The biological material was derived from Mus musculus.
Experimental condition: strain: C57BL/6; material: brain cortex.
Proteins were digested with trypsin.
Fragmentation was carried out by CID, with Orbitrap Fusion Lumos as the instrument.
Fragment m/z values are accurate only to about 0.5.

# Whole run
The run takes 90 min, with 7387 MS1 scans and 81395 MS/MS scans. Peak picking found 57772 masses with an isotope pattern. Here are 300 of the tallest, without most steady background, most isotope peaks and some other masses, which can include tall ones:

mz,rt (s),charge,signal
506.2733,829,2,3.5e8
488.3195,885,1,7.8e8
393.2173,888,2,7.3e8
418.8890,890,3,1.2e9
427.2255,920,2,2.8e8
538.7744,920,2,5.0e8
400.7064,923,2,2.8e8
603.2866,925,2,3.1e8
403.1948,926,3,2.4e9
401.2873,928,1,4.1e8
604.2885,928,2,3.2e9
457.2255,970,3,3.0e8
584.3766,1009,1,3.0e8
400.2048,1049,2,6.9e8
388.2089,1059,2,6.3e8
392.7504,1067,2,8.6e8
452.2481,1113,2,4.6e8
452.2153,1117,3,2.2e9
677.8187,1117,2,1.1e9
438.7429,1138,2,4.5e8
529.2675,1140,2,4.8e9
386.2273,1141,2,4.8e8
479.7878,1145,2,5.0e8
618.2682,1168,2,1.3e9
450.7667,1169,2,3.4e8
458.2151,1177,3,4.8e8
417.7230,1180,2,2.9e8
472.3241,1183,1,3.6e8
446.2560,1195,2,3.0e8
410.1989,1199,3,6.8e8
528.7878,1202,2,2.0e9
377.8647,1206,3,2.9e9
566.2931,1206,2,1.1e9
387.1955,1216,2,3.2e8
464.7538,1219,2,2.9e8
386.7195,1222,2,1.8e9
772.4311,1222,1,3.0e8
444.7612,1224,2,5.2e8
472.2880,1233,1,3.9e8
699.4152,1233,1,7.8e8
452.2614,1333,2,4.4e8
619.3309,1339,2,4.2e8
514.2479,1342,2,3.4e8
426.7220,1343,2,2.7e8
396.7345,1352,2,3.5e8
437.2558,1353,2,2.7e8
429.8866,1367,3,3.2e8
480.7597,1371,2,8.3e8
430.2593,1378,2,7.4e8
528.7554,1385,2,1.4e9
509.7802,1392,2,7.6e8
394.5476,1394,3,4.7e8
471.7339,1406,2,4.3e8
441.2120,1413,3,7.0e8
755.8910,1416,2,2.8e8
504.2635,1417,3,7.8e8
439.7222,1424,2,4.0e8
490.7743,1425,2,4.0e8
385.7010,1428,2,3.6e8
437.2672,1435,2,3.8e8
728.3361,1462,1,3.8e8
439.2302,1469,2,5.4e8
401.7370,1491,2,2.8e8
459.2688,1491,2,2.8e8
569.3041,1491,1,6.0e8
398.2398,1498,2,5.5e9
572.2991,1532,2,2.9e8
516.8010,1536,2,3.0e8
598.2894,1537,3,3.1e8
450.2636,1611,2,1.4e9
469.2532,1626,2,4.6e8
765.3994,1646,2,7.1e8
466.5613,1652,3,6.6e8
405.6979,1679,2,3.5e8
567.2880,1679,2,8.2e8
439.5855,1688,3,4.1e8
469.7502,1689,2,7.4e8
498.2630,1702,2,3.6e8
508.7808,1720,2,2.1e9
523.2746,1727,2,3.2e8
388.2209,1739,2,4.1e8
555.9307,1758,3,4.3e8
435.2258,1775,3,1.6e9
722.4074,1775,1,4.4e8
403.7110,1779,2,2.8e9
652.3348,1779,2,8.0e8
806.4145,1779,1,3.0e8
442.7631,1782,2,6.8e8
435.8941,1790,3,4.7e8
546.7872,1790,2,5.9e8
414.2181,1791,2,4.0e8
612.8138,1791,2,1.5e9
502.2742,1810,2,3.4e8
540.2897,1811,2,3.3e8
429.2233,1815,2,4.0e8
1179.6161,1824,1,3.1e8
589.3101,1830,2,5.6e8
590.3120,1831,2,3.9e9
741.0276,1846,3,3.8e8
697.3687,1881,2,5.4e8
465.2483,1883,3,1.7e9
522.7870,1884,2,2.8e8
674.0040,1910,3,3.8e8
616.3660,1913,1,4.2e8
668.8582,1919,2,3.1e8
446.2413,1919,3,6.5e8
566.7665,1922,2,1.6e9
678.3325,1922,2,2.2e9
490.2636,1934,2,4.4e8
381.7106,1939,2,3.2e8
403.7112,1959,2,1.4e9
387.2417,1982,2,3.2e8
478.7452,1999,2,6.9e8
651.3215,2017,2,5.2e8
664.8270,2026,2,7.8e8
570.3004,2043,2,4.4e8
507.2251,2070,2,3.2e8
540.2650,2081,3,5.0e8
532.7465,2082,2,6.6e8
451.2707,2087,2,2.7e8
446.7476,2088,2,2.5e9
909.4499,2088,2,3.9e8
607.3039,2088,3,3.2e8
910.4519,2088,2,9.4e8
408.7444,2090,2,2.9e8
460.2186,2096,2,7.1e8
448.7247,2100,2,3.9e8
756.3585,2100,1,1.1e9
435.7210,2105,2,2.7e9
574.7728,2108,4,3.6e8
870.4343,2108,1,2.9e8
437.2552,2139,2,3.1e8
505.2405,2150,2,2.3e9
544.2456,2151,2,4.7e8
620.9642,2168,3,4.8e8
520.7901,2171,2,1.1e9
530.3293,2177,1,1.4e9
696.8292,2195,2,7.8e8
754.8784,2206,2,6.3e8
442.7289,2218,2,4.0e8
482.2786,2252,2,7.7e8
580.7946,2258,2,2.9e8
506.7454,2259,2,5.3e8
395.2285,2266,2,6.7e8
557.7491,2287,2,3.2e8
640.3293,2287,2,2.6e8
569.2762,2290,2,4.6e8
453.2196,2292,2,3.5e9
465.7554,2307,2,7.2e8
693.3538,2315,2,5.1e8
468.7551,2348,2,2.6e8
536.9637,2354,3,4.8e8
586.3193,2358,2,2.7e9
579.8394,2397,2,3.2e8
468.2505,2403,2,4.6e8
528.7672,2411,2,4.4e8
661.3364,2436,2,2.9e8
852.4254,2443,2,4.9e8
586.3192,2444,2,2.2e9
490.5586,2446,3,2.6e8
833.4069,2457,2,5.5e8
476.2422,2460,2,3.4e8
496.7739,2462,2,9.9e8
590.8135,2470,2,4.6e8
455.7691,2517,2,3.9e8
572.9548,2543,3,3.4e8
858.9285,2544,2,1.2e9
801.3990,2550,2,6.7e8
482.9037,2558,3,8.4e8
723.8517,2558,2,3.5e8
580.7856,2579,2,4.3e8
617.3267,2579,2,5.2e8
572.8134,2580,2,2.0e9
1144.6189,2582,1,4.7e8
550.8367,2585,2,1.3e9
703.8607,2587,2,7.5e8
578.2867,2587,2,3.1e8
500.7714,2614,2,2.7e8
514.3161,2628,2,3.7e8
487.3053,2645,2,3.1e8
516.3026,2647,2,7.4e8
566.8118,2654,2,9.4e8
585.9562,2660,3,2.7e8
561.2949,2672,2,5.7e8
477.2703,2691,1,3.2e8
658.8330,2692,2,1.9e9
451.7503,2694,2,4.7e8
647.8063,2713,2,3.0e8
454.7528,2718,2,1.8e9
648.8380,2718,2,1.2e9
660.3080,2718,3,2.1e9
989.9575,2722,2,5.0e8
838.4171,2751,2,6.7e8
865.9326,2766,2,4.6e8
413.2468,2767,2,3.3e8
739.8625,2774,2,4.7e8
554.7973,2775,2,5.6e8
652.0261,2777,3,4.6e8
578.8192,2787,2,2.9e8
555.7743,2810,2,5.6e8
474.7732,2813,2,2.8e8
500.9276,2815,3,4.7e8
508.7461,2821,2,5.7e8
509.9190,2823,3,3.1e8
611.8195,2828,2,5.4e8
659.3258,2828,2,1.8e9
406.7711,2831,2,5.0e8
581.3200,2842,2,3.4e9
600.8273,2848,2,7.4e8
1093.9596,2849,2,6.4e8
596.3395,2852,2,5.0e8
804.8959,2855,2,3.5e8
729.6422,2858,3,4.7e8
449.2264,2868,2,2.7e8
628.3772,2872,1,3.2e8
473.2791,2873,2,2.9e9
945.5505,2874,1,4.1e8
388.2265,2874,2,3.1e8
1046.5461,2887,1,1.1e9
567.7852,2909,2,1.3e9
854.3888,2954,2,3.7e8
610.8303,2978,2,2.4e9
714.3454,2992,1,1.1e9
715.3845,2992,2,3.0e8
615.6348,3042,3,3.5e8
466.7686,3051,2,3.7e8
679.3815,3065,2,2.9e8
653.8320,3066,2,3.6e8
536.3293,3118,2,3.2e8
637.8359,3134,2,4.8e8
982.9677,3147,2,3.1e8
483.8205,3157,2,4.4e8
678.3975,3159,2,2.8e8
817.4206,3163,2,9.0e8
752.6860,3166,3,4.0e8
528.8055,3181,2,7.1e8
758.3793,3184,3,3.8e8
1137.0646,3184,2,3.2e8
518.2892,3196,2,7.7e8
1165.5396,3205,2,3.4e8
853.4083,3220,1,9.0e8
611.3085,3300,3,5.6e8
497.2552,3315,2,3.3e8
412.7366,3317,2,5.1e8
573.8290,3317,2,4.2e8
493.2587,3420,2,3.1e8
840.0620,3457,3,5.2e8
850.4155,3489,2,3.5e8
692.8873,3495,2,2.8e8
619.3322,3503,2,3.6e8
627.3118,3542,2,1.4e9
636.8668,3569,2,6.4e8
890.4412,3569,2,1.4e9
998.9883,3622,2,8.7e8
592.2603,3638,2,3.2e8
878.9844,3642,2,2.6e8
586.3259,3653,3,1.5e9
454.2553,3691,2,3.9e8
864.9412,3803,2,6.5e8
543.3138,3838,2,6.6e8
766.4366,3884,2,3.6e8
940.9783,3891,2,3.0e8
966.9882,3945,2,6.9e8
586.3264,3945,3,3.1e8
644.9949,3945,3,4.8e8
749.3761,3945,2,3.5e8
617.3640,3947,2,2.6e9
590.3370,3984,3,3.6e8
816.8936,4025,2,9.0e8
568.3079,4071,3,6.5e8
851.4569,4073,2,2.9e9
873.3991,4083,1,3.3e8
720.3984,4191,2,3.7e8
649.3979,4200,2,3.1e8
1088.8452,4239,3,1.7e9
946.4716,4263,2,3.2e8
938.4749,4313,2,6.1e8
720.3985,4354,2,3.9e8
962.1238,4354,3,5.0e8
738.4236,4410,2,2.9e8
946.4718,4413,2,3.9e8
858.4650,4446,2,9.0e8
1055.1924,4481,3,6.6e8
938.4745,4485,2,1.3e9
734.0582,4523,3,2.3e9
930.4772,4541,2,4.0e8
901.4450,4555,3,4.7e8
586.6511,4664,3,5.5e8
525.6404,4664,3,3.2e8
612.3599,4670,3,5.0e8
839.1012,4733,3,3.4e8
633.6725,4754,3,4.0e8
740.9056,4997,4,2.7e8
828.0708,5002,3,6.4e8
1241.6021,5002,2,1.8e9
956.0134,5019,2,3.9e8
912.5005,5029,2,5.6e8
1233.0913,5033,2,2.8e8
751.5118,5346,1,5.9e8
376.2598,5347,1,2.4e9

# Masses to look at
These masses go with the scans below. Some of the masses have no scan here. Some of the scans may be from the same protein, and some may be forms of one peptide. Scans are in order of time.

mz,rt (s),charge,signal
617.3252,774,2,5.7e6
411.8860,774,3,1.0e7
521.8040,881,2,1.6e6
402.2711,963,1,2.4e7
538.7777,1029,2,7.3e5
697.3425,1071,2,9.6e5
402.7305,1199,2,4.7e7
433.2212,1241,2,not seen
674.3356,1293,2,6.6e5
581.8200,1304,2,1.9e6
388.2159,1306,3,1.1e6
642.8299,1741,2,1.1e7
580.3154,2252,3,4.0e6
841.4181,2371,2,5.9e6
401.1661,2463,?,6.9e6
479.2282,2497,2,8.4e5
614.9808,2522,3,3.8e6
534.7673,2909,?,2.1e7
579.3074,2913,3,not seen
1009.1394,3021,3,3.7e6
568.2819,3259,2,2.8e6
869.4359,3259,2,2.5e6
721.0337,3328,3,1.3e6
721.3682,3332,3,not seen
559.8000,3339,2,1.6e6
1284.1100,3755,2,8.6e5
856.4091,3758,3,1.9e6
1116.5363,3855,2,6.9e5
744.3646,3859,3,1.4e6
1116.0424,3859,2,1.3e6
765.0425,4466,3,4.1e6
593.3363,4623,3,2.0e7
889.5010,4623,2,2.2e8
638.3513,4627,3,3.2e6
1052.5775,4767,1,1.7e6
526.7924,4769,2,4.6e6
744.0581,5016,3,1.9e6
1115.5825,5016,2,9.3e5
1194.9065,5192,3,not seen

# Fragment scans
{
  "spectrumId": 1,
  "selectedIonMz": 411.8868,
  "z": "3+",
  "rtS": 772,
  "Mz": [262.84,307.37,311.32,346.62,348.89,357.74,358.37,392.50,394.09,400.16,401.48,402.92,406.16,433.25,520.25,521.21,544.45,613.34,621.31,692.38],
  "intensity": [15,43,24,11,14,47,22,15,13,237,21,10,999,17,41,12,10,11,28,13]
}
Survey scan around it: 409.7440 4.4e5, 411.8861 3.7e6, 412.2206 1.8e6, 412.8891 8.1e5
Fragment matches: 307.37 = b6^2, 311.32 = y6^2, 357.74 = b7^2, 406.16 = precursor-H2O^3, 520.25 = y5, 521.21 = y5 isotope, 613.34 = b6, 621.31 = y6, 692.38 = y7
Peptide call: KTPSQATSSQAK (99%)

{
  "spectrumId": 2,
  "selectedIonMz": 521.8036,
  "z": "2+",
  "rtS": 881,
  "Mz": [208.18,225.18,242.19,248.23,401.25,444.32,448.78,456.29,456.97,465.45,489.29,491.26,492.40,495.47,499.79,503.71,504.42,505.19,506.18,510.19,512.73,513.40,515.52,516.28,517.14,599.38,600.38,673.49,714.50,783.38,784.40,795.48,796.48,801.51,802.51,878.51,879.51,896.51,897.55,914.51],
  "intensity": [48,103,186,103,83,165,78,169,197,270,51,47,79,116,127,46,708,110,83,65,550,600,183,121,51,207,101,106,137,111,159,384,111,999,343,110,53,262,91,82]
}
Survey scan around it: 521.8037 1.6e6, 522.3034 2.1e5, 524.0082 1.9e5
Fragment matches: 225.18 = b2-NH3, 242.19 = b2, 248.23 = y2, 401.25 = y7^2, 444.32 = y4, 448.78 = b8^2, 456.29 = y8-H2O^2, 465.45 = y8^2, 512.73 = precursor-H2O^2, 599.38 = b5, 600.38 = y5, 714.50 = y6, 795.48 = b7, 796.48 = b7 isotope, 801.51 = y7, 802.51 = y7 isotope, 878.51 = b8-H2O, 896.51 = b8, 897.55 = b8 isotope
Peptide call: LQSNRPVTK (99%)

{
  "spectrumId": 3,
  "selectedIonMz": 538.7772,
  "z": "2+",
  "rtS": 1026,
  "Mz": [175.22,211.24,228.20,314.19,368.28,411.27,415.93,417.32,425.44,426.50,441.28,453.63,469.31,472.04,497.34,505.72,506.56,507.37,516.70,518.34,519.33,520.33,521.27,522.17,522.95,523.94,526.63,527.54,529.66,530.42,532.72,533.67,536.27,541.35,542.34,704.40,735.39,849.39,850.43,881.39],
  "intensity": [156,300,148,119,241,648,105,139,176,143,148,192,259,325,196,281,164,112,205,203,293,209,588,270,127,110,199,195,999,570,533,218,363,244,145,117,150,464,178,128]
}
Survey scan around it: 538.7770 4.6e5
Fragment matches: 175.22 = y1, 211.24 = b2-NH3, 228.20 = b2, 425.44 = y7^2, 518.34 = y4-H2O, 519.33 = y4-NH3, 529.66 = precursor-H2O^2, 536.27 = y4, 541.35 = b5, 704.40 = b6, 735.39 = y6-NH3, 849.39 = y7, 850.43 = y7 isotope
Peptide call: ARPTDYPTR (99%)

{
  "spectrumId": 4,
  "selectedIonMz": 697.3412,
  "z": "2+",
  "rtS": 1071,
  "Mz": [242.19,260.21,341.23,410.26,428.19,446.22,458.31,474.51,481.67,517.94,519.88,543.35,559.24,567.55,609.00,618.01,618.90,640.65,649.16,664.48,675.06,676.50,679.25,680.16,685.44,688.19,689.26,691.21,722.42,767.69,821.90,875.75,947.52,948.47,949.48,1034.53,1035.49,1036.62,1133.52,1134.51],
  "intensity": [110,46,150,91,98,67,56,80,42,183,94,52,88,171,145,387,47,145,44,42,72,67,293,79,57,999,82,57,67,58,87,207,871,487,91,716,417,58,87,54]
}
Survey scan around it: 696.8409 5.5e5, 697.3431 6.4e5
Fragment matches: no ion series assigned
Peptide call: not identified

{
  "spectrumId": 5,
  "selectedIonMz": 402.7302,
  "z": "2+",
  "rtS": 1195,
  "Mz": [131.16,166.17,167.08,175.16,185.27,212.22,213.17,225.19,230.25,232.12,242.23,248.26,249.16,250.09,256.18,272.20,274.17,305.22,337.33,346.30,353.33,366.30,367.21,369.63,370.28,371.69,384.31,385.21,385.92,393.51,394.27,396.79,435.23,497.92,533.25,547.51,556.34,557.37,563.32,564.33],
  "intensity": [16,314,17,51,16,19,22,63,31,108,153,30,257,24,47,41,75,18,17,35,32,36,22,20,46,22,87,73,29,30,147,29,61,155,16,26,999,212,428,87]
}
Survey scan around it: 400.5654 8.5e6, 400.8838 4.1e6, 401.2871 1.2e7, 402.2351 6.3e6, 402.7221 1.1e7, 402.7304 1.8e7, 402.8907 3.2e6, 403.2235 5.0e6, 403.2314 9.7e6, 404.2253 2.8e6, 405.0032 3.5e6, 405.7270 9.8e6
Fragment matches: no ion series assigned
Peptide call: unknown

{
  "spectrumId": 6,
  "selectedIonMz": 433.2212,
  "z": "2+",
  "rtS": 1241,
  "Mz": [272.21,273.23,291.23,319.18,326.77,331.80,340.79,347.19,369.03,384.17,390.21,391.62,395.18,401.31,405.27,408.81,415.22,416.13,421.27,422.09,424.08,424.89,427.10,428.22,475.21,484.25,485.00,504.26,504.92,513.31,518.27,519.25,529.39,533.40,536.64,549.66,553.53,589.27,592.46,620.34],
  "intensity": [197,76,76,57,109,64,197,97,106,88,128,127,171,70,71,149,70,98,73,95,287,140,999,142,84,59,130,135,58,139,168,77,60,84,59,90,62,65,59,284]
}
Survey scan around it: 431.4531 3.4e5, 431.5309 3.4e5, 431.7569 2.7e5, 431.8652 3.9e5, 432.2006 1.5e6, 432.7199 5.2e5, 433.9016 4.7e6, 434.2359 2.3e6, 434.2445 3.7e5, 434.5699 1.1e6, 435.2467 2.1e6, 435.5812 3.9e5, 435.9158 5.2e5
Fragment matches: 347.19 = y3, 390.21 = b3, 589.27 = y5, 620.34 = b5
Peptide call: EM(ox)LETVK (70%)

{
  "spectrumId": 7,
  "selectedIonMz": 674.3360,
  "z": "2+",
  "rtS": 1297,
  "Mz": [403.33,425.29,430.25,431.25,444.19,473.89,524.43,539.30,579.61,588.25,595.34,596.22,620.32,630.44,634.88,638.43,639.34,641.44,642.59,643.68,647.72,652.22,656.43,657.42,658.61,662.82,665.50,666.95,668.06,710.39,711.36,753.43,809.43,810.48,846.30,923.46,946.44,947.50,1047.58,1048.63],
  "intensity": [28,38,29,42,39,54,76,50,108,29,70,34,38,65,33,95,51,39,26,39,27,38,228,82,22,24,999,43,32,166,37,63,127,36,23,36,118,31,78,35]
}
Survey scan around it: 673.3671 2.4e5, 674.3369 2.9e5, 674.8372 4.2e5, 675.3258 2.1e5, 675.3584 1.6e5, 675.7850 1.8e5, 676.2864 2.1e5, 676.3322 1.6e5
Fragment matches: 425.29 = y3, 473.89 = y8^2, 539.30 = b5, 579.61 = y10-H2O^2, 595.34 = y5, 596.22 = y5 isotope, 620.32 = b6-H2O, 638.43 = b6, 639.34 = b6 isotope, 665.50 = precursor-H2O^2, 710.39 = y6, 711.36 = y6 isotope, 753.43 = b7, 809.43 = y7, 810.48 = y7 isotope, 923.46 = b9, 946.44 = y8, 947.50 = y8 isotope, 1047.58 = y9, 1048.63 = y9 isotope
Peptide call: ATQTHVDAVYSR (99%)

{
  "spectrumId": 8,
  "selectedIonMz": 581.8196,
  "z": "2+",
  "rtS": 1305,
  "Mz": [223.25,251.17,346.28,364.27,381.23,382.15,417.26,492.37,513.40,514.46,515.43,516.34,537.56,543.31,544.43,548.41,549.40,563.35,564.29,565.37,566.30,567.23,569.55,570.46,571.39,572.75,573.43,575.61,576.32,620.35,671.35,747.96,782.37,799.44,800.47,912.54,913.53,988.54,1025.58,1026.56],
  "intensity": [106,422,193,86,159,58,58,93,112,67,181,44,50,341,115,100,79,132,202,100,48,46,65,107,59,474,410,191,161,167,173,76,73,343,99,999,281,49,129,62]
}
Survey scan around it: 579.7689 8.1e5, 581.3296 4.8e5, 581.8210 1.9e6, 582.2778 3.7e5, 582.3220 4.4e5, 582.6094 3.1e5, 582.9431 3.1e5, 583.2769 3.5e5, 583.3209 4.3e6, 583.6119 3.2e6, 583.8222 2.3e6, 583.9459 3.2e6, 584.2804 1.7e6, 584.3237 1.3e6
Fragment matches: 223.25 = a2, 251.17 = b2, 346.28 = b3-H2O, 364.27 = b3, 492.37 = b4, 513.40 = y9^2, 543.31 = y5, 544.43 = y5 isotope, 572.75 = precursor-H2O^2, 620.35 = b5, 671.35 = y6, 782.37 = y7-NH3, 799.44 = y7, 800.47 = y7 isotope, 912.54 = y8, 913.53 = y8 isotope, 988.54 = b9, 1025.58 = y9, 1026.56 = y9 isotope
Peptide call: HLLQQPAAER (99%)

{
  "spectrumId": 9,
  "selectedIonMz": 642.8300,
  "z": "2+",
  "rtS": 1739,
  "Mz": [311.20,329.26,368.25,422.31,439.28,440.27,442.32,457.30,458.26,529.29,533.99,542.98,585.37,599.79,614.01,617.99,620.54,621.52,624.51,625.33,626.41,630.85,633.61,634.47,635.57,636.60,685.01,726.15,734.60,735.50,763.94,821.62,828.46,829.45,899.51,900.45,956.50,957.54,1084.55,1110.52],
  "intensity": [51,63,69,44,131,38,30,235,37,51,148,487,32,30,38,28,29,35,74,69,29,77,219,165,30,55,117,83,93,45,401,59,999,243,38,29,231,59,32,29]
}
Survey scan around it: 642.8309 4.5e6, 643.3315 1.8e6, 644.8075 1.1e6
Fragment matches: 311.20 = b3-H2O, 329.26 = b3, 439.28 = b5-H2O, 442.32 = y4, 457.30 = b5, 458.26 = b5 isotope, 529.29 = y5, 533.99 = y11-H2O^2, 542.98 = y11^2, 633.61 = precursor-H2O^2, 828.46 = y8, 829.45 = y8 isotope, 899.51 = y9, 900.45 = b10, 956.50 = y10, 957.54 = y10 isotope, 1084.55 = y11, 1110.52 = b12
Peptide call: SIQGAPSDSGPLR (99%)

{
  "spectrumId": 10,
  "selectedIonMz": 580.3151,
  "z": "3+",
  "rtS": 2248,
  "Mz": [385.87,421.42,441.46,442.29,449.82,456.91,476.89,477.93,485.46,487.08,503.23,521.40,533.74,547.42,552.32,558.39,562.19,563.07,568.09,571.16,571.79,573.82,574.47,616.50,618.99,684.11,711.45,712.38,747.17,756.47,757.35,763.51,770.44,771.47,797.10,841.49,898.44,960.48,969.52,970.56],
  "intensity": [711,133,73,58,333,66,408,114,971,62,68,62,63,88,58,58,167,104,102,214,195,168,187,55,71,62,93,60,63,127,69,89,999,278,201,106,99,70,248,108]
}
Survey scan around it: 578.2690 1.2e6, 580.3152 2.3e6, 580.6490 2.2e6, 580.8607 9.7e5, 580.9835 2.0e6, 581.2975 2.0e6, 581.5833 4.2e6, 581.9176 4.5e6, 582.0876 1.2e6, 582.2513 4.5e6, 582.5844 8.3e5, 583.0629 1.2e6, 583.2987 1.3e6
Fragment matches: 385.87 = y7^2, 421.42 = y8^2, 449.82 = b9^2, 456.91 = y9^2, 485.46 = b10^2, 503.23 = y4, 533.74 = b11^2, 562.19 = b12^2, 574.47 = precursor-H2O^3, 616.50 = y5, 618.99 = b13^2, 756.47 = b7 or y15^2, 770.44 = y7, 771.47 = y7 isotope, 797.10 = b16^2 or y16-H2O^2, 841.49 = y8, 898.44 = b9, 969.52 = b10, 970.56 = b10 isotope
Peptide call: KVDNADLAAAPGLEQVK (99%)

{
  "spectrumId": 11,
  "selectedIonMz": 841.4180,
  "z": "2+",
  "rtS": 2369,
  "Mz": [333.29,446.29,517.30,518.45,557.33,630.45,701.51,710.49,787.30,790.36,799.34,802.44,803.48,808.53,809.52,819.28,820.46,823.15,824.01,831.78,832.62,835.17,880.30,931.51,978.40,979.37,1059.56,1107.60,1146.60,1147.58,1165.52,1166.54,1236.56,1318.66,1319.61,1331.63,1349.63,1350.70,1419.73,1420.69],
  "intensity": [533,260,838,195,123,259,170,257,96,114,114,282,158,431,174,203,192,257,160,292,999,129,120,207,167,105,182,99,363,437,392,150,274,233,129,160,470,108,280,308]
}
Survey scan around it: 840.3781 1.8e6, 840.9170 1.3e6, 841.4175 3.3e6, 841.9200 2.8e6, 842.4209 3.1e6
Fragment matches: 333.29 = y3, 446.29 = y4, 517.30 = y5, 518.45 = y5 isotope, 630.45 = y6, 701.51 = y7, 710.49 = y14^2, 802.44 = y8, 803.48 = y8 isotope, 931.51 = y9, 1059.56 = y10, 1146.60 = y11, 1318.66 = y13, 1319.61 = y13 isotope, 1419.73 = y14, 1420.69 = y14 isotope
Peptide call: M(ox)ITGDSQETAIAIASR at M+2 (99%)

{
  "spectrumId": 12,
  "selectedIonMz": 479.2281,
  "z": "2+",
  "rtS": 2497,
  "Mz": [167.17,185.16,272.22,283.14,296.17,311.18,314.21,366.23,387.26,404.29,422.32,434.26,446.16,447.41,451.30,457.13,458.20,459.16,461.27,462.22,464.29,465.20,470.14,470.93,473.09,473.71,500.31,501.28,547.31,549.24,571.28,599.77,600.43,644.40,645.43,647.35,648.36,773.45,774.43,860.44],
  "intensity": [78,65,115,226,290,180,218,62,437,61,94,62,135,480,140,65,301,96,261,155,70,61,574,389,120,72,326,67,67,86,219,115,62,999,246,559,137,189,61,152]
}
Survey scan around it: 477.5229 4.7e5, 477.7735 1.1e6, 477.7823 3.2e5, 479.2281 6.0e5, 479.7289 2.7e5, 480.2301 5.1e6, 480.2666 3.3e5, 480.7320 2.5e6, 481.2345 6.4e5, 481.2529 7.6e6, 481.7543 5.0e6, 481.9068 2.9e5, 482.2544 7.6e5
Fragment matches: 272.22 = y2-H2O, 283.14 = a2, 311.18 = b2, 387.26 = y3, 458.20 = b3, 459.16 = b3 isotope, 470.14 = precursor-H2O^2, 500.31 = y4, 501.28 = y4 isotope, 571.28 = b4, 647.35 = y5, 648.36 = y5 isotope
Peptide call: M(ox)YFLPDR (95%)

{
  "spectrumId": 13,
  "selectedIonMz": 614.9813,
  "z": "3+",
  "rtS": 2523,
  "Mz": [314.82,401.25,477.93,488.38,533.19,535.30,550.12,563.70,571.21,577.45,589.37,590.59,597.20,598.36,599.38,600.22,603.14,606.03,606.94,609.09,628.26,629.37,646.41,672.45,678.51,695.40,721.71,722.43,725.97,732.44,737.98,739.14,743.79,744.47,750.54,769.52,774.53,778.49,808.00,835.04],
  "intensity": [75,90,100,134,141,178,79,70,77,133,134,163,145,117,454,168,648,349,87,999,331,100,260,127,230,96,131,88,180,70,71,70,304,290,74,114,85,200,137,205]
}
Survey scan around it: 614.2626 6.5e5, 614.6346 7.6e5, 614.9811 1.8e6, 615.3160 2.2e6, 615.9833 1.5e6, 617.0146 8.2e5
Fragment matches: 401.25 = y3, 477.93 = b9^2, 488.38 = y4, 535.30 = b10^2, 563.70 = b11^2, 589.37 = y5, 599.38 = b12^2, 609.09 = precursor-H2O^3, 628.26 = b13^2, 646.41 = y6, 678.51 = b14^2, 695.40 = b7-NH3, 721.71 = b15^2, 769.52 = b16-H2O^2, 774.53 = y8, 778.49 = b16^2, 835.04 = b17^2 or y17-H2O^2
Peptide call: RGSQPDAELDGAGTSLLR (99%)

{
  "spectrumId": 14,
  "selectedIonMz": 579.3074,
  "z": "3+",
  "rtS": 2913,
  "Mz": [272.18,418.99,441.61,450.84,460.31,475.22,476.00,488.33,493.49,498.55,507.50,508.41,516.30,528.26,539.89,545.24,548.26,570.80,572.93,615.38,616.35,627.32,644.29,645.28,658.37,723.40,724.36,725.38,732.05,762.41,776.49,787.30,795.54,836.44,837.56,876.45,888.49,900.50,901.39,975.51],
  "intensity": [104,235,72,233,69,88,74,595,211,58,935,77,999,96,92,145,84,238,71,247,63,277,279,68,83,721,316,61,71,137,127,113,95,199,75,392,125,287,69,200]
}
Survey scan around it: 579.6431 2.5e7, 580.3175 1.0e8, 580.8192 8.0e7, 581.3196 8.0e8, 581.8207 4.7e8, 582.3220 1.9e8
Fragment matches: 450.84 = y8^2, 475.22 = b7^2, 507.50 = y9^2, 528.26 = y5-NH3, 539.89 = b8^2, 545.24 = y5, 658.37 = y6, 723.40 = b5, 724.36 = b5 isotope, 787.30 = y7, 836.44 = b6, 837.56 = b6 isotope, 900.50 = y8, 901.39 = y8 isotope
Peptide call: (ac)-MC(cam)FLELLELLVASR (90%)

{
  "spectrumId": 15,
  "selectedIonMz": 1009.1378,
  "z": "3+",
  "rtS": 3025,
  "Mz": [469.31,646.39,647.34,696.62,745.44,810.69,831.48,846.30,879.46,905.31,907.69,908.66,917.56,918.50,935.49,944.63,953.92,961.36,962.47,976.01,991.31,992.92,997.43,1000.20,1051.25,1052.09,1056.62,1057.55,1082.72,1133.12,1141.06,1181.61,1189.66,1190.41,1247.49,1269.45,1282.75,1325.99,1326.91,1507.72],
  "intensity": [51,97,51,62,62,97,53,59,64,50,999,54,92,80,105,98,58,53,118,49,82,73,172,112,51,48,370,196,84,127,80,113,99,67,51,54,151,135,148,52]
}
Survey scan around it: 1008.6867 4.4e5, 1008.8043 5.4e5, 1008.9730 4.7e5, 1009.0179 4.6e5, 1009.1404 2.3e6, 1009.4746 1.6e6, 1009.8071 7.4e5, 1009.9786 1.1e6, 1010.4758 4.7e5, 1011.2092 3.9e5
Fragment matches: 646.39 = y8, 647.34 = y8 isotope, 696.62 = y16^2, 745.44 = y9, 846.30 = b16^2, 917.56 = y11, 935.49 = y20-H2O^2, 944.63 = y20^2, 953.92 = b18^2, 997.43 = b19^2 or a10, 1133.12 = y23^2, 1141.06 = b22^2, 1181.61 = b23-H2O^2, 1189.66 = y24^2, 1190.41 = b23^2, 1247.49 = y14, 1269.45 = b25^2, 1282.75 = y26^2, 1325.99 = y27^2
Peptide call: STSVSGEIYTLEHN(deam)DGSQSDTAVGTVGAGGK (60%) or STSVSGEIYTLEHNDGSQ(deam)SDTAVGTVGAGGK (10%)
Same sequence; the site is what is uncertain.

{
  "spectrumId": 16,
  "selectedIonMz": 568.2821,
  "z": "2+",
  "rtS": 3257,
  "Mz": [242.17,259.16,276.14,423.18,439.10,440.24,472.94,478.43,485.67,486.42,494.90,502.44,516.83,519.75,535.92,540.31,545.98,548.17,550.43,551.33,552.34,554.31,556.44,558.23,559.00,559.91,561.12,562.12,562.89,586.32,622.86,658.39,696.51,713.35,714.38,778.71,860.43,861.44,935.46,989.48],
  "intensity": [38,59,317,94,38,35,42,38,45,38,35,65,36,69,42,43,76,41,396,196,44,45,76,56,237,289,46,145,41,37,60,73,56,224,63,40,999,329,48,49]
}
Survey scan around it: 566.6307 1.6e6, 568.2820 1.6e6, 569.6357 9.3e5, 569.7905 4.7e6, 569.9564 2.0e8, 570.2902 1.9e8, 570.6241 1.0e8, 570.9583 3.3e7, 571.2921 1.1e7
Fragment matches: 259.16 = b2-NH3, 276.14 = b2, 423.18 = b3, 494.90 = y7^2, 550.43 = y4, 558.23 = a4, 559.00 = precursor-H2O^2, 586.32 = b4, 713.35 = y5, 714.38 = y5 isotope, 860.43 = y6, 989.48 = b7
Peptide call: FQFYFQQK (99%)

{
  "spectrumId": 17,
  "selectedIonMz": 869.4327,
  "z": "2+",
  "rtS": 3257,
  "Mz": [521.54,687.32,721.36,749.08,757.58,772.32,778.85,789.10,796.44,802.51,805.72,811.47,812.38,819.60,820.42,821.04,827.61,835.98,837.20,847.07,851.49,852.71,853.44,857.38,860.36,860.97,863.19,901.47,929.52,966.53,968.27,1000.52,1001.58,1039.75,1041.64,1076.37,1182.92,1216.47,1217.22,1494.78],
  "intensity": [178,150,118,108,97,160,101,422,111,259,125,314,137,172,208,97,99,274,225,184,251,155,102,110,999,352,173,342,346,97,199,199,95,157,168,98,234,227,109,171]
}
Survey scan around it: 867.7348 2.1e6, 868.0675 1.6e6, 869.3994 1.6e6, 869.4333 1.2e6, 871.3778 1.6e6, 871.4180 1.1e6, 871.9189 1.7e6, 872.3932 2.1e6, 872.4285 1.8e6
Fragment matches: 772.32 = y7, 860.36 = precursor-NH3^2, 901.47 = y8, 1000.52 = y9, 1001.58 = y9 isotope, 1494.78 = y13
Peptide call: QLFM(ox)EAVEQSEALPK at M+2 (50%) or ERMSEYLGQLAERR (5%)
More than one sequence is compatible with the scan.

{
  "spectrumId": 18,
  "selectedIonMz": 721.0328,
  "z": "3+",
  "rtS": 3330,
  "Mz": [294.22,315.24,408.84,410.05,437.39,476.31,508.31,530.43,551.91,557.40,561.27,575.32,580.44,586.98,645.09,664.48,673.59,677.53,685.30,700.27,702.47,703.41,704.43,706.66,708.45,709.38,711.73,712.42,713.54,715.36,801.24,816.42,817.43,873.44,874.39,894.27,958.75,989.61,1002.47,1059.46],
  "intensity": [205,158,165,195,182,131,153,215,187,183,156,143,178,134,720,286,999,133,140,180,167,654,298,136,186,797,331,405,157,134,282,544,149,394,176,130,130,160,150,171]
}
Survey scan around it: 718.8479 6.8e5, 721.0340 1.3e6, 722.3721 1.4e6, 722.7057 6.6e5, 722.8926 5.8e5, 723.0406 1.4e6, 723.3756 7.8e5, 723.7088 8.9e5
Fragment matches: 408.84 = y8^2, 437.39 = y9^2, 530.43 = y11^2, 551.91 = b10^2, 561.27 = y5, 580.44 = b11^2, 586.98 = y12^2, 645.09 = b12^2, 664.48 = b13-H2O^2, 673.59 = b13^2, 715.36 = precursor-H2O^3, 801.24 = b16^2, 816.42 = y8, 817.43 = y8 isotope, 873.44 = y9, 874.39 = y9 isotope, 894.27 = b18^2, 958.75 = b19^2, 989.61 = b9, 1002.47 = y10, 1059.46 = y11
Peptide call: QGHLPTILELGEGPGTGEEAR (90%)

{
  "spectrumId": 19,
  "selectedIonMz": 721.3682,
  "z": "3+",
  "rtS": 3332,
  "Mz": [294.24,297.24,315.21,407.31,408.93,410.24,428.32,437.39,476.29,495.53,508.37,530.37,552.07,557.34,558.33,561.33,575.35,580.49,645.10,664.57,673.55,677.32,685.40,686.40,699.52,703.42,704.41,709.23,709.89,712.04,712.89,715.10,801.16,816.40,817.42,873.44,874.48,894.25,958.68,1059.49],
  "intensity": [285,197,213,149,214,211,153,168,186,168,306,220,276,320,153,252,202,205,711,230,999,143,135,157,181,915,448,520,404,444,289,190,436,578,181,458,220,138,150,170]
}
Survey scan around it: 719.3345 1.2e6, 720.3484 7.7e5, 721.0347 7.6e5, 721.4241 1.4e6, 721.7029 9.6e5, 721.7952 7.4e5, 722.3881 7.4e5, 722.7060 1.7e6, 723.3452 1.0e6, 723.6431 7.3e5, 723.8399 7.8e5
Fragment matches: 408.93 = y8^2, 437.39 = y9^2, 495.53 = b9^2, 530.37 = y11^2, 552.07 = b10^2, 561.33 = y5, 580.49 = b11^2, 645.10 = b12^2, 664.57 = b13-H2O^2, 673.55 = b13^2, 715.10 = precursor-H2O^3, 801.16 = b16^2, 816.40 = y8, 817.42 = y8 isotope, 873.44 = y9, 874.48 = y9 isotope, 894.25 = b18^2, 958.68 = b19^2, 1059.49 = y11
Peptide call: QGHLPTILELGEGPGTGEEAR at M+1 (90%)

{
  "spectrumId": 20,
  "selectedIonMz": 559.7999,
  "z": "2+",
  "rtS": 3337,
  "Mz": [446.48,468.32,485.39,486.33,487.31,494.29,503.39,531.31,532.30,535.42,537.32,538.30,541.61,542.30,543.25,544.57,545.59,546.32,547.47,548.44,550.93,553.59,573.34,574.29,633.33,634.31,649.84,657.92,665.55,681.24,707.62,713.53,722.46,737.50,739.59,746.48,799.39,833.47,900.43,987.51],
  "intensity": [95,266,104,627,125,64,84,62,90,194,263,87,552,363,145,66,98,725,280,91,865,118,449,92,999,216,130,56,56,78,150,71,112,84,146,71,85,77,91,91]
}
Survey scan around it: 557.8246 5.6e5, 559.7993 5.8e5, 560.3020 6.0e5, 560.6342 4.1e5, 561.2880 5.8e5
Fragment matches: 468.32 = b5-H2O, 486.33 = b5, 487.31 = b5 isotope, 546.32 = y5, 547.47 = y5 isotope, 550.93 = precursor-H2O^2, 573.34 = b6, 574.29 = b6 isotope, 633.33 = y6, 634.31 = y6 isotope, 746.48 = y7, 799.39 = b8, 833.47 = y8, 900.43 = b9, 987.51 = b10
Peptide call: TLASLSPETSL (99%)

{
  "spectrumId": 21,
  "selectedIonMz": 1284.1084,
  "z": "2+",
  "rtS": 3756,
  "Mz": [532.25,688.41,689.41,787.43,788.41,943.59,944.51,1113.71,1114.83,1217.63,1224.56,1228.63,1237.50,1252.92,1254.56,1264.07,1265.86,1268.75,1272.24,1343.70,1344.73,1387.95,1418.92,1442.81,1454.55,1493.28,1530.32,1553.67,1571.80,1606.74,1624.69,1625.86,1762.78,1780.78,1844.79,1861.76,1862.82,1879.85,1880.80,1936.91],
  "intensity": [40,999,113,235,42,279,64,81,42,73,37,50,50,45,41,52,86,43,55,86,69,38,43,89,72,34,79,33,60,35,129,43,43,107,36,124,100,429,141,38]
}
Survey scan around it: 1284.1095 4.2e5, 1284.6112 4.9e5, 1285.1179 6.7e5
Fragment matches: 688.41 = y6, 689.41 = y6 isotope, 787.43 = y7, 788.41 = y7 isotope, 943.59 = y9, 944.51 = y9 isotope, 1113.71 = y11, 1114.83 = y11 isotope, 1224.56 = b11, 1228.63 = y12, 1343.70 = y13, 1344.73 = y13 isotope, 1442.81 = y14, 1454.55 = b13, 1553.67 = y15-H2O, 1571.80 = y15, 1606.74 = b15-H2O, 1624.69 = b15, 1625.86 = b15 isotope, 1762.78 = b17-H2O, 1780.78 = b17, 1861.76 = b18-H2O, 1862.82 = b18-H2O isotope, 1879.85 = b18, 1880.80 = b18 isotope, 1936.91 = y18
Peptide call: ISDSDISDYEVDDGIGVVPPVGYR (90%)

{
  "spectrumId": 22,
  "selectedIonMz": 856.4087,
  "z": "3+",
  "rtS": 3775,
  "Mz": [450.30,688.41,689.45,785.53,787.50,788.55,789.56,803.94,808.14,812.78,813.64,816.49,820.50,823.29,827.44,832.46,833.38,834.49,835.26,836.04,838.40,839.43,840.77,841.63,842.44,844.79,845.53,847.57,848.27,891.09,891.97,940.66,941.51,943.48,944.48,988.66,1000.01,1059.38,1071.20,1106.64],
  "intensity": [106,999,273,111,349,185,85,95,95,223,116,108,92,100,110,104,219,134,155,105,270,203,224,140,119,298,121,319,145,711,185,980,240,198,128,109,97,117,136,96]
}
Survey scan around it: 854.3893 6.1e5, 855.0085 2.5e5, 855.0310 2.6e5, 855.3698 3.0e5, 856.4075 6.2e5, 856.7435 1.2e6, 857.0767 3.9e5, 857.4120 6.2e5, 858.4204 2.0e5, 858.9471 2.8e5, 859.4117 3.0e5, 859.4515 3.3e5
The same neutral mass as scan 21, in a different charge state and at about the same time. The peaks in common include scan 21's y6, y7 and y9.
Fragment matches: 688.41 = y6, 689.45 = y6 isotope, 787.50 = y7, 788.55 = y7 isotope, 803.94 = b15-H2O^2, 812.78 = b15^2, 832.46 = b16-H2O^2, 833.38 = b8, 834.49 = b8 isotope, 891.09 = b17^2, 940.66 = b18^2, 943.48 = y9, 944.48 = y9 isotope, 1106.64 = b22-H2O^2
Peptide call: ISDSDISDYEVDDGIGVVPPVGYR (60%)

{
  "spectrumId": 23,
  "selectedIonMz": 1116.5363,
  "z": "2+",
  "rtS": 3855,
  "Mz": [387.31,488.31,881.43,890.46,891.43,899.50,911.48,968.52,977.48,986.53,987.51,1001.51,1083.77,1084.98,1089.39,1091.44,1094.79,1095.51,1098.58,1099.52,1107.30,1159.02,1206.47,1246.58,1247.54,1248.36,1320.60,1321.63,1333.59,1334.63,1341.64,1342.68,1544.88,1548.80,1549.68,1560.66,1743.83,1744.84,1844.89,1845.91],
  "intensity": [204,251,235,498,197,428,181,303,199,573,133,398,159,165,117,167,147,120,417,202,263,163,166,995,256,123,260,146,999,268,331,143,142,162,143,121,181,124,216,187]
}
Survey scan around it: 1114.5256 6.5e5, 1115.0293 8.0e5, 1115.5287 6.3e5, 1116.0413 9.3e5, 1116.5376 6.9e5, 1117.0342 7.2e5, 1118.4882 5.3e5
Fragment matches: 387.31 = y3, 488.31 = y4, 890.46 = y8, 891.43 = y8 isotope, 911.48 = b8, 977.48 = y9, 1091.44 = y10, 1107.30 = precursor-H2O^2, 1206.47 = y11, 1342.68 = b12, 1549.68 = y14, 1845.91 = b17
Peptide call: VEVEILDLN(deam)DNSPSFATPDR (85%)

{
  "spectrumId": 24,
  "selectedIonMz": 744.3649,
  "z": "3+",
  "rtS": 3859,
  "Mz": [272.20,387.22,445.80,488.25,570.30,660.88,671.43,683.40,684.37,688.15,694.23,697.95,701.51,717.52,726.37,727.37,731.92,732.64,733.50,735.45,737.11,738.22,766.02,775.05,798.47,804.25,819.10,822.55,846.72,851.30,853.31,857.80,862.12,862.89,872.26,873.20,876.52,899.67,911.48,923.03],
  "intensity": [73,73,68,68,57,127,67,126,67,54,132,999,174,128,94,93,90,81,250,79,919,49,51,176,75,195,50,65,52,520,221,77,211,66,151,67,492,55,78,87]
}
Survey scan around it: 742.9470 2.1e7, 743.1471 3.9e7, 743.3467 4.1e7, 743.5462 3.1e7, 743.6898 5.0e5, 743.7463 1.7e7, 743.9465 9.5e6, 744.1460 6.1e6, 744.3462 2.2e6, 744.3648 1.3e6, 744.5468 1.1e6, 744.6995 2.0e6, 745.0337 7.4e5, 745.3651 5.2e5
Against scan 23, the neutral mass is about 0.99 Da lighter. Recurring here: scan 23's b8, y3 and y4.
Fragment matches: 272.20 = y2-H2O, 387.22 = y3, 445.80 = y8^2, 488.25 = y4, 570.30 = b5, 660.88 = y12^2, 671.43 = b12^2, 683.40 = b6, 684.37 = b6 isotope, 717.52 = y13^2, 766.02 = y14-H2O^2, 775.05 = y14^2, 798.47 = b7, 822.55 = y15-H2O^2, 872.26 = b16^2 or y8-H2O, 911.48 = b8, 923.03 = b17^2
Peptide call: VEVEILDLNDNSPSFATPDR (90%)

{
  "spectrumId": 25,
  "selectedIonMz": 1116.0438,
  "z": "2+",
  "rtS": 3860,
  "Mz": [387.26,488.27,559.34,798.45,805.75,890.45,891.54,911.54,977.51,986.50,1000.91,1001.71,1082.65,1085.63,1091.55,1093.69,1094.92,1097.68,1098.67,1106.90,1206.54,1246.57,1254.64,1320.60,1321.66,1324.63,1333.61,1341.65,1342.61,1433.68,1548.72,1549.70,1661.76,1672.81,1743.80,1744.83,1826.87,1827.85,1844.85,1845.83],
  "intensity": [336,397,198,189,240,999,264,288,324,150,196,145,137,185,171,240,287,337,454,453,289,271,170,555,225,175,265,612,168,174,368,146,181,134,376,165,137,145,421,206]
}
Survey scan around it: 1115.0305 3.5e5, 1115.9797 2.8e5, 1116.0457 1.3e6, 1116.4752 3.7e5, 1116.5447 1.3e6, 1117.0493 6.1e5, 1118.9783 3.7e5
Same neutral mass as scan 24, in a different charge state and at about the same time. The peaks in common include scan 24's b7, b8, y3 and y4.
Fragment matches: 387.26 = y3, 488.27 = y4, 559.34 = y5, 798.45 = b7, 890.45 = y8, 891.54 = y8 isotope, 911.54 = b8, 977.51 = y9, 1091.55 = y10, 1106.90 = precursor-H2O^2, 1206.54 = y11, 1254.64 = b11, 1320.60 = y12, 1321.66 = y12 isotope, 1324.63 = b12-NH3, 1341.65 = b12, 1342.61 = b12 isotope, 1433.68 = y13, 1548.72 = y14, 1549.70 = y14 isotope, 1661.76 = y15, 1672.81 = b15, 1743.80 = b16, 1744.83 = b16 isotope, 1826.87 = b17-H2O, 1844.85 = b17, 1845.83 = b17 isotope
Peptide call: VEVEILDLNDNSPSFATPDR (99%)

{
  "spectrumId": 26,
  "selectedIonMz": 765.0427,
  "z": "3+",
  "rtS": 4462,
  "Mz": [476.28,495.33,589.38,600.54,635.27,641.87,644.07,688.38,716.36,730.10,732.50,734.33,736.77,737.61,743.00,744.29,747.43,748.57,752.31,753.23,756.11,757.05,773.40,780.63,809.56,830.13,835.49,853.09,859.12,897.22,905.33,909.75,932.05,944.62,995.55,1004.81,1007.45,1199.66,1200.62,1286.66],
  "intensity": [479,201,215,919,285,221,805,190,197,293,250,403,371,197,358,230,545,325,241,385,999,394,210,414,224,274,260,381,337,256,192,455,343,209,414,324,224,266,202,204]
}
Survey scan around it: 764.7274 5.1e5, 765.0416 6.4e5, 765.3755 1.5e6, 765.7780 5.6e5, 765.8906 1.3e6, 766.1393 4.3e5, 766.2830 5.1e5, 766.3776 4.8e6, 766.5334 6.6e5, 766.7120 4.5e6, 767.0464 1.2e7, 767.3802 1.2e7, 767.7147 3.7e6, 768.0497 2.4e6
Fragment matches: 476.28 = y4, 495.33 = y9^2, 589.38 = y5, 600.54 = y11^2, 635.27 = b6, 644.07 = y12^2, 688.38 = y6, 716.36 = b7-H2O, 730.10 = y14^2, 734.33 = b7, 780.63 = y15^2, 830.13 = y16^2, 835.49 = b8, 853.09 = b17^2, 909.75 = b18^2, 1004.81 = y19^2, 1007.45 = b10, 1199.66 = y11, 1200.62 = y11 isotope, 1286.66 = y12
Peptide call: GEVPC(triox)TVTTASPLDDAVLSELK (35%)

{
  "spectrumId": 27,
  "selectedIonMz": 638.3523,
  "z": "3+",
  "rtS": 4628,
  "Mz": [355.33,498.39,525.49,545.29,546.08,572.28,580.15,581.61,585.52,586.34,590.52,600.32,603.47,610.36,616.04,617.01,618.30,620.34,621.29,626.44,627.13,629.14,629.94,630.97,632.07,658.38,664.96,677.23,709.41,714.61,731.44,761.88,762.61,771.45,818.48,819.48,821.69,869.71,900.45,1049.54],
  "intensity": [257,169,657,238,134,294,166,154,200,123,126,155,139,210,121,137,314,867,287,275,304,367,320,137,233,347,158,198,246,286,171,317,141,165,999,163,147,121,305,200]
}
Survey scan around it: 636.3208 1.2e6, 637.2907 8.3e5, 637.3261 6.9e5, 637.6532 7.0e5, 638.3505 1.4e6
Fragment matches: no ion series assigned
Peptide call: no reliable match

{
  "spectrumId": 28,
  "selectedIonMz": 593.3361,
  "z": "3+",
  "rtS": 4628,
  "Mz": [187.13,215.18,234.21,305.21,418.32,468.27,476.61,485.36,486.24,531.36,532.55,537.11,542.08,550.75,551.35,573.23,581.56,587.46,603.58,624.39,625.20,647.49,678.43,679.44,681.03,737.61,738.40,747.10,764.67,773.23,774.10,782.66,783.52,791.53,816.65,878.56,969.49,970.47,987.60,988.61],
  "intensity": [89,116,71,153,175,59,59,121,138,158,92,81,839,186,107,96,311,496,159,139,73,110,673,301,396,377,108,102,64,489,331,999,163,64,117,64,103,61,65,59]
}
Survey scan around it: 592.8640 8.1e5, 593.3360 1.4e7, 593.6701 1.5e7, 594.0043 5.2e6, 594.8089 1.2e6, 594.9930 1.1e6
Against scan 20, this peptide measures about 659.40 Da heavier. Shared peaks include scan 20's b5, b6 and b10.
Fragment matches: 187.13 = a2, 215.18 = b2, 234.21 = y2, 305.21 = y3, 418.32 = y4, 468.27 = b5-H2O, 485.36 = b10-H2O^2, 486.24 = b5, 531.36 = y5, 542.08 = b11-H2O^2, 550.75 = b11^2, 573.23 = b6, 587.46 = precursor-H2O^3, 603.58 = y11^2, 624.39 = b12^2, 678.43 = y6, 679.44 = y6 isotope, 681.03 = b13^2, 737.61 = b14^2, 747.10 = y14^2, 773.23 = b15^2, 782.66 = y15^2, 791.53 = y7, 816.65 = b16^2, 878.56 = y8, 969.49 = b10-H2O, 970.47 = b10-H2O isotope, 987.60 = b10
Peptide call: TLASLSPETSLFIIASK (99%)

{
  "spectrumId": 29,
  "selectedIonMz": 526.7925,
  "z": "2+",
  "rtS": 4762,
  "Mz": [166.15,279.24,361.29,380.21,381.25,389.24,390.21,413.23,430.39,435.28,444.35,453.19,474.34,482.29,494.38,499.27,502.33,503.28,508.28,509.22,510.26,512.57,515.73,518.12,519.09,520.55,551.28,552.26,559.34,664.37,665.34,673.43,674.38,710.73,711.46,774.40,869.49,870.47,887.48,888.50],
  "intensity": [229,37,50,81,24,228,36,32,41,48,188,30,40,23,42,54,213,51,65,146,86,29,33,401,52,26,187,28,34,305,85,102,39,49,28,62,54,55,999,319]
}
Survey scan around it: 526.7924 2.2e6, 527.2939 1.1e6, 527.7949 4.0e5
Fragment matches: 166.15 = y1, 279.24 = y2, 361.29 = a4, 380.21 = y3, 381.25 = y3 isotope, 389.24 = b4, 390.21 = b4 isotope, 474.34 = a5, 494.38 = y4, 502.33 = b5, 503.28 = b5 isotope, 518.12 = precursor-H2O^2, 551.28 = y5, 552.26 = y5 isotope, 559.34 = b6, 664.37 = y6, 665.34 = y6 isotope, 673.43 = b7, 674.38 = b7 isotope, 774.40 = b8, 869.49 = b9-H2O, 870.47 = b9-NH3, 887.48 = b9, 888.50 = b9 isotope
Peptide call: FGAILGNTIF (99%)

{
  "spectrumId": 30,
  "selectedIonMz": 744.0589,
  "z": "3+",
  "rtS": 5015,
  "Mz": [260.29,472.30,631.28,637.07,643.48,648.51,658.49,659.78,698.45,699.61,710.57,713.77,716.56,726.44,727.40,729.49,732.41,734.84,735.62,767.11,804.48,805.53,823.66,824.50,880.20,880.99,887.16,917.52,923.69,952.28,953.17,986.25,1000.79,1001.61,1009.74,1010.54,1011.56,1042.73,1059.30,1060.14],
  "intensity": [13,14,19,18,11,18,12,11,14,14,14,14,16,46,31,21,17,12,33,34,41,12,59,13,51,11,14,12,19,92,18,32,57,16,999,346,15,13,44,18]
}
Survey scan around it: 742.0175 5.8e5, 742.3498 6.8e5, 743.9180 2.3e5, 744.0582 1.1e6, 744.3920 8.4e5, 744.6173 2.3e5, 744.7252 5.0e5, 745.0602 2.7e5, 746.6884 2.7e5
Fragment matches: 729.49 = y6-H2O, 767.11 = y13^2, 804.48 = y7, 805.53 = y7 isotope, 823.66 = y14^2, 952.28 = y17^2, 986.25 = b18^2, 1000.79 = y18-H2O^2, 1009.74 = y18^2, 1059.30 = y19^2
Peptide call: LVDGSLLTLDTYLGQFPDIK and a sodium ion in place of a proton (+21.982 Da), position not fixed by the fragments (90%)

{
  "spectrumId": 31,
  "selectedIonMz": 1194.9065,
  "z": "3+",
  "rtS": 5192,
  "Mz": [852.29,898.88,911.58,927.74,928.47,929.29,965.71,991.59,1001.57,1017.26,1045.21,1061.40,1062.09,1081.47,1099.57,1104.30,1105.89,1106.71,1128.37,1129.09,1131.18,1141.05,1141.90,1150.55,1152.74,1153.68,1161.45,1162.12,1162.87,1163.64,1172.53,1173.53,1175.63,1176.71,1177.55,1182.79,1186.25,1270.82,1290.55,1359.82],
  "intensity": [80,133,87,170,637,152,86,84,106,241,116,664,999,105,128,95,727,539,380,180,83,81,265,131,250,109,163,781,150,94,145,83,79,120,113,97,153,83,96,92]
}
Fragment matches: no ion series assigned
Peptide call: no confident match

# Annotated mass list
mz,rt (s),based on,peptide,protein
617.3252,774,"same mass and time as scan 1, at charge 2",KTPSQATSSQAK,Mboat7
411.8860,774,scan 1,KTPSQATSSQAK,Mboat7
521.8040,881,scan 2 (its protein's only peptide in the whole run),LQSNRPVTK,EG331392 protein (B2RQA0) (rests on one peptide)
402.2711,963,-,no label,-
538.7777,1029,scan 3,ARPTDYPTR,Chkb
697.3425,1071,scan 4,no label,-
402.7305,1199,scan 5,no label,-
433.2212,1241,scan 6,EM(ox)LETVK (uncertain),"Eif4g3, if the peptide is right"
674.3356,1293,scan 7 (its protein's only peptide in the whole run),ATQTHVDAVYSR,Heatr5b (rests on one peptide)
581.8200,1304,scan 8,HLLQQPAAER,Adgrl3
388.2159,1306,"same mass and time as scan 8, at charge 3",HLLQQPAAER,Adgrl3
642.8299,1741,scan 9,SIQGAPSDSGPLR,Amph
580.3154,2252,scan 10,KVDNADLAAAPGLEQVK,Custos
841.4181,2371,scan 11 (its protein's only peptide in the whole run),M(ox)ITGDSQETAIAIASR at M+2,Atp2c1 (rests on one peptide)
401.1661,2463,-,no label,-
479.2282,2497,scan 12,M(ox)YFLPDR,Rims1
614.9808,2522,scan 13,RGSQPDAELDGAGTSLLR,Prrt3
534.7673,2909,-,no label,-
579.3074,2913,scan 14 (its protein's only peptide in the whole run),(ac)-MC(cam)FLELLELLVASR,Lins1 (rests on one peptide)
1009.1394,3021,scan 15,STSVSGEIYTLEHN(deam)DGSQSDTAVGTVGAGGK (uncertain),"Rims1, if the peptide is right"
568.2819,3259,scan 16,FQFYFQQK,Chkb
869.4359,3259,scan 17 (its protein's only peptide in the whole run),QLFM(ox)EAVEQSEALPK at M+2 (only a guess),"Tango2, if the peptide is right (rests on one peptide)"
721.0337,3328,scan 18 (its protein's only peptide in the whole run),QGHLPTILELGEGPGTGEEAR,Lrrc75a (rests on one peptide)
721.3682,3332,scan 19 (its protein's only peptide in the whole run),QGHLPTILELGEGPGTGEEAR at M+1,Lrrc75a (rests on one peptide)
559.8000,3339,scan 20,TLASLSPETSL,Gpi
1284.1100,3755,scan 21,ISDSDISDYEVDDGIGVVPPVGYR,Rims1
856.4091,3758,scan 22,ISDSDISDYEVDDGIGVVPPVGYR (uncertain),"Rims1, if the peptide is right"
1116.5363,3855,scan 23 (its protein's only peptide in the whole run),VEVEILDLN(deam)DNSPSFATPDR,Pcdhgc5 (rests on one peptide)
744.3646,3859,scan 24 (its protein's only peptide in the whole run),VEVEILDLNDNSPSFATPDR,Pcdhgc5 (rests on one peptide)
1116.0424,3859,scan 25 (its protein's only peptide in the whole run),VEVEILDLNDNSPSFATPDR,Pcdhgc5 (rests on one peptide)
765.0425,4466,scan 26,GEVPC(triox)TVTTASPLDDAVLSELK (only a guess),"Atp5po, if the peptide is right"
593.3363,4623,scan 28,TLASLSPETSLFIIASK,Gpi
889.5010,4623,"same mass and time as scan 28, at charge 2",TLASLSPETSLFIIASK,Gpi
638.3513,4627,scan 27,no label,-
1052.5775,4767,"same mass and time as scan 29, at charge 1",FGAILGNTIF,Sv2b
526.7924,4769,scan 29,FGAILGNTIF,Sv2b
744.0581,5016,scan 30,LVDGSLLTLDTYLGQFPDIK with a sodium ion in place of a proton (+21.982 Da) (unlocalised),Amph
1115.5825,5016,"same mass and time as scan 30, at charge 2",LVDGSLLTLDTYLGQFPDIK with a sodium ion in place of a proton (+21.982 Da) (unlocalised),Amph
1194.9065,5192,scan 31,no label,-

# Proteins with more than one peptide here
- Scans 3 and 16: 2 peptides of Choline/ethanolamine kinase (Chkb, O55229). These scans cover residues 298-306 and 378-385 of its 394 residues.
- Scans 9 and 30: 2 peptides of Amphiphysin (Amph, Q7TQF7). These scans cover residues 113-132 and 244-256 of its 686 residues.
- Scans 12 and 21: 2 peptides of Regulating synaptic membrane exocytosis protein 1 (Rims1, Q99NE5). These scans cover residues 619-625 and 739-762 of its 1463 residues. Scans 15 and 22 may belong here too.
- Scans 20 and 28: 2 peptides of Glucose-6-phosphate isomerase (Gpi, P06745). These scans cover residues 195-211 of its 558 residues.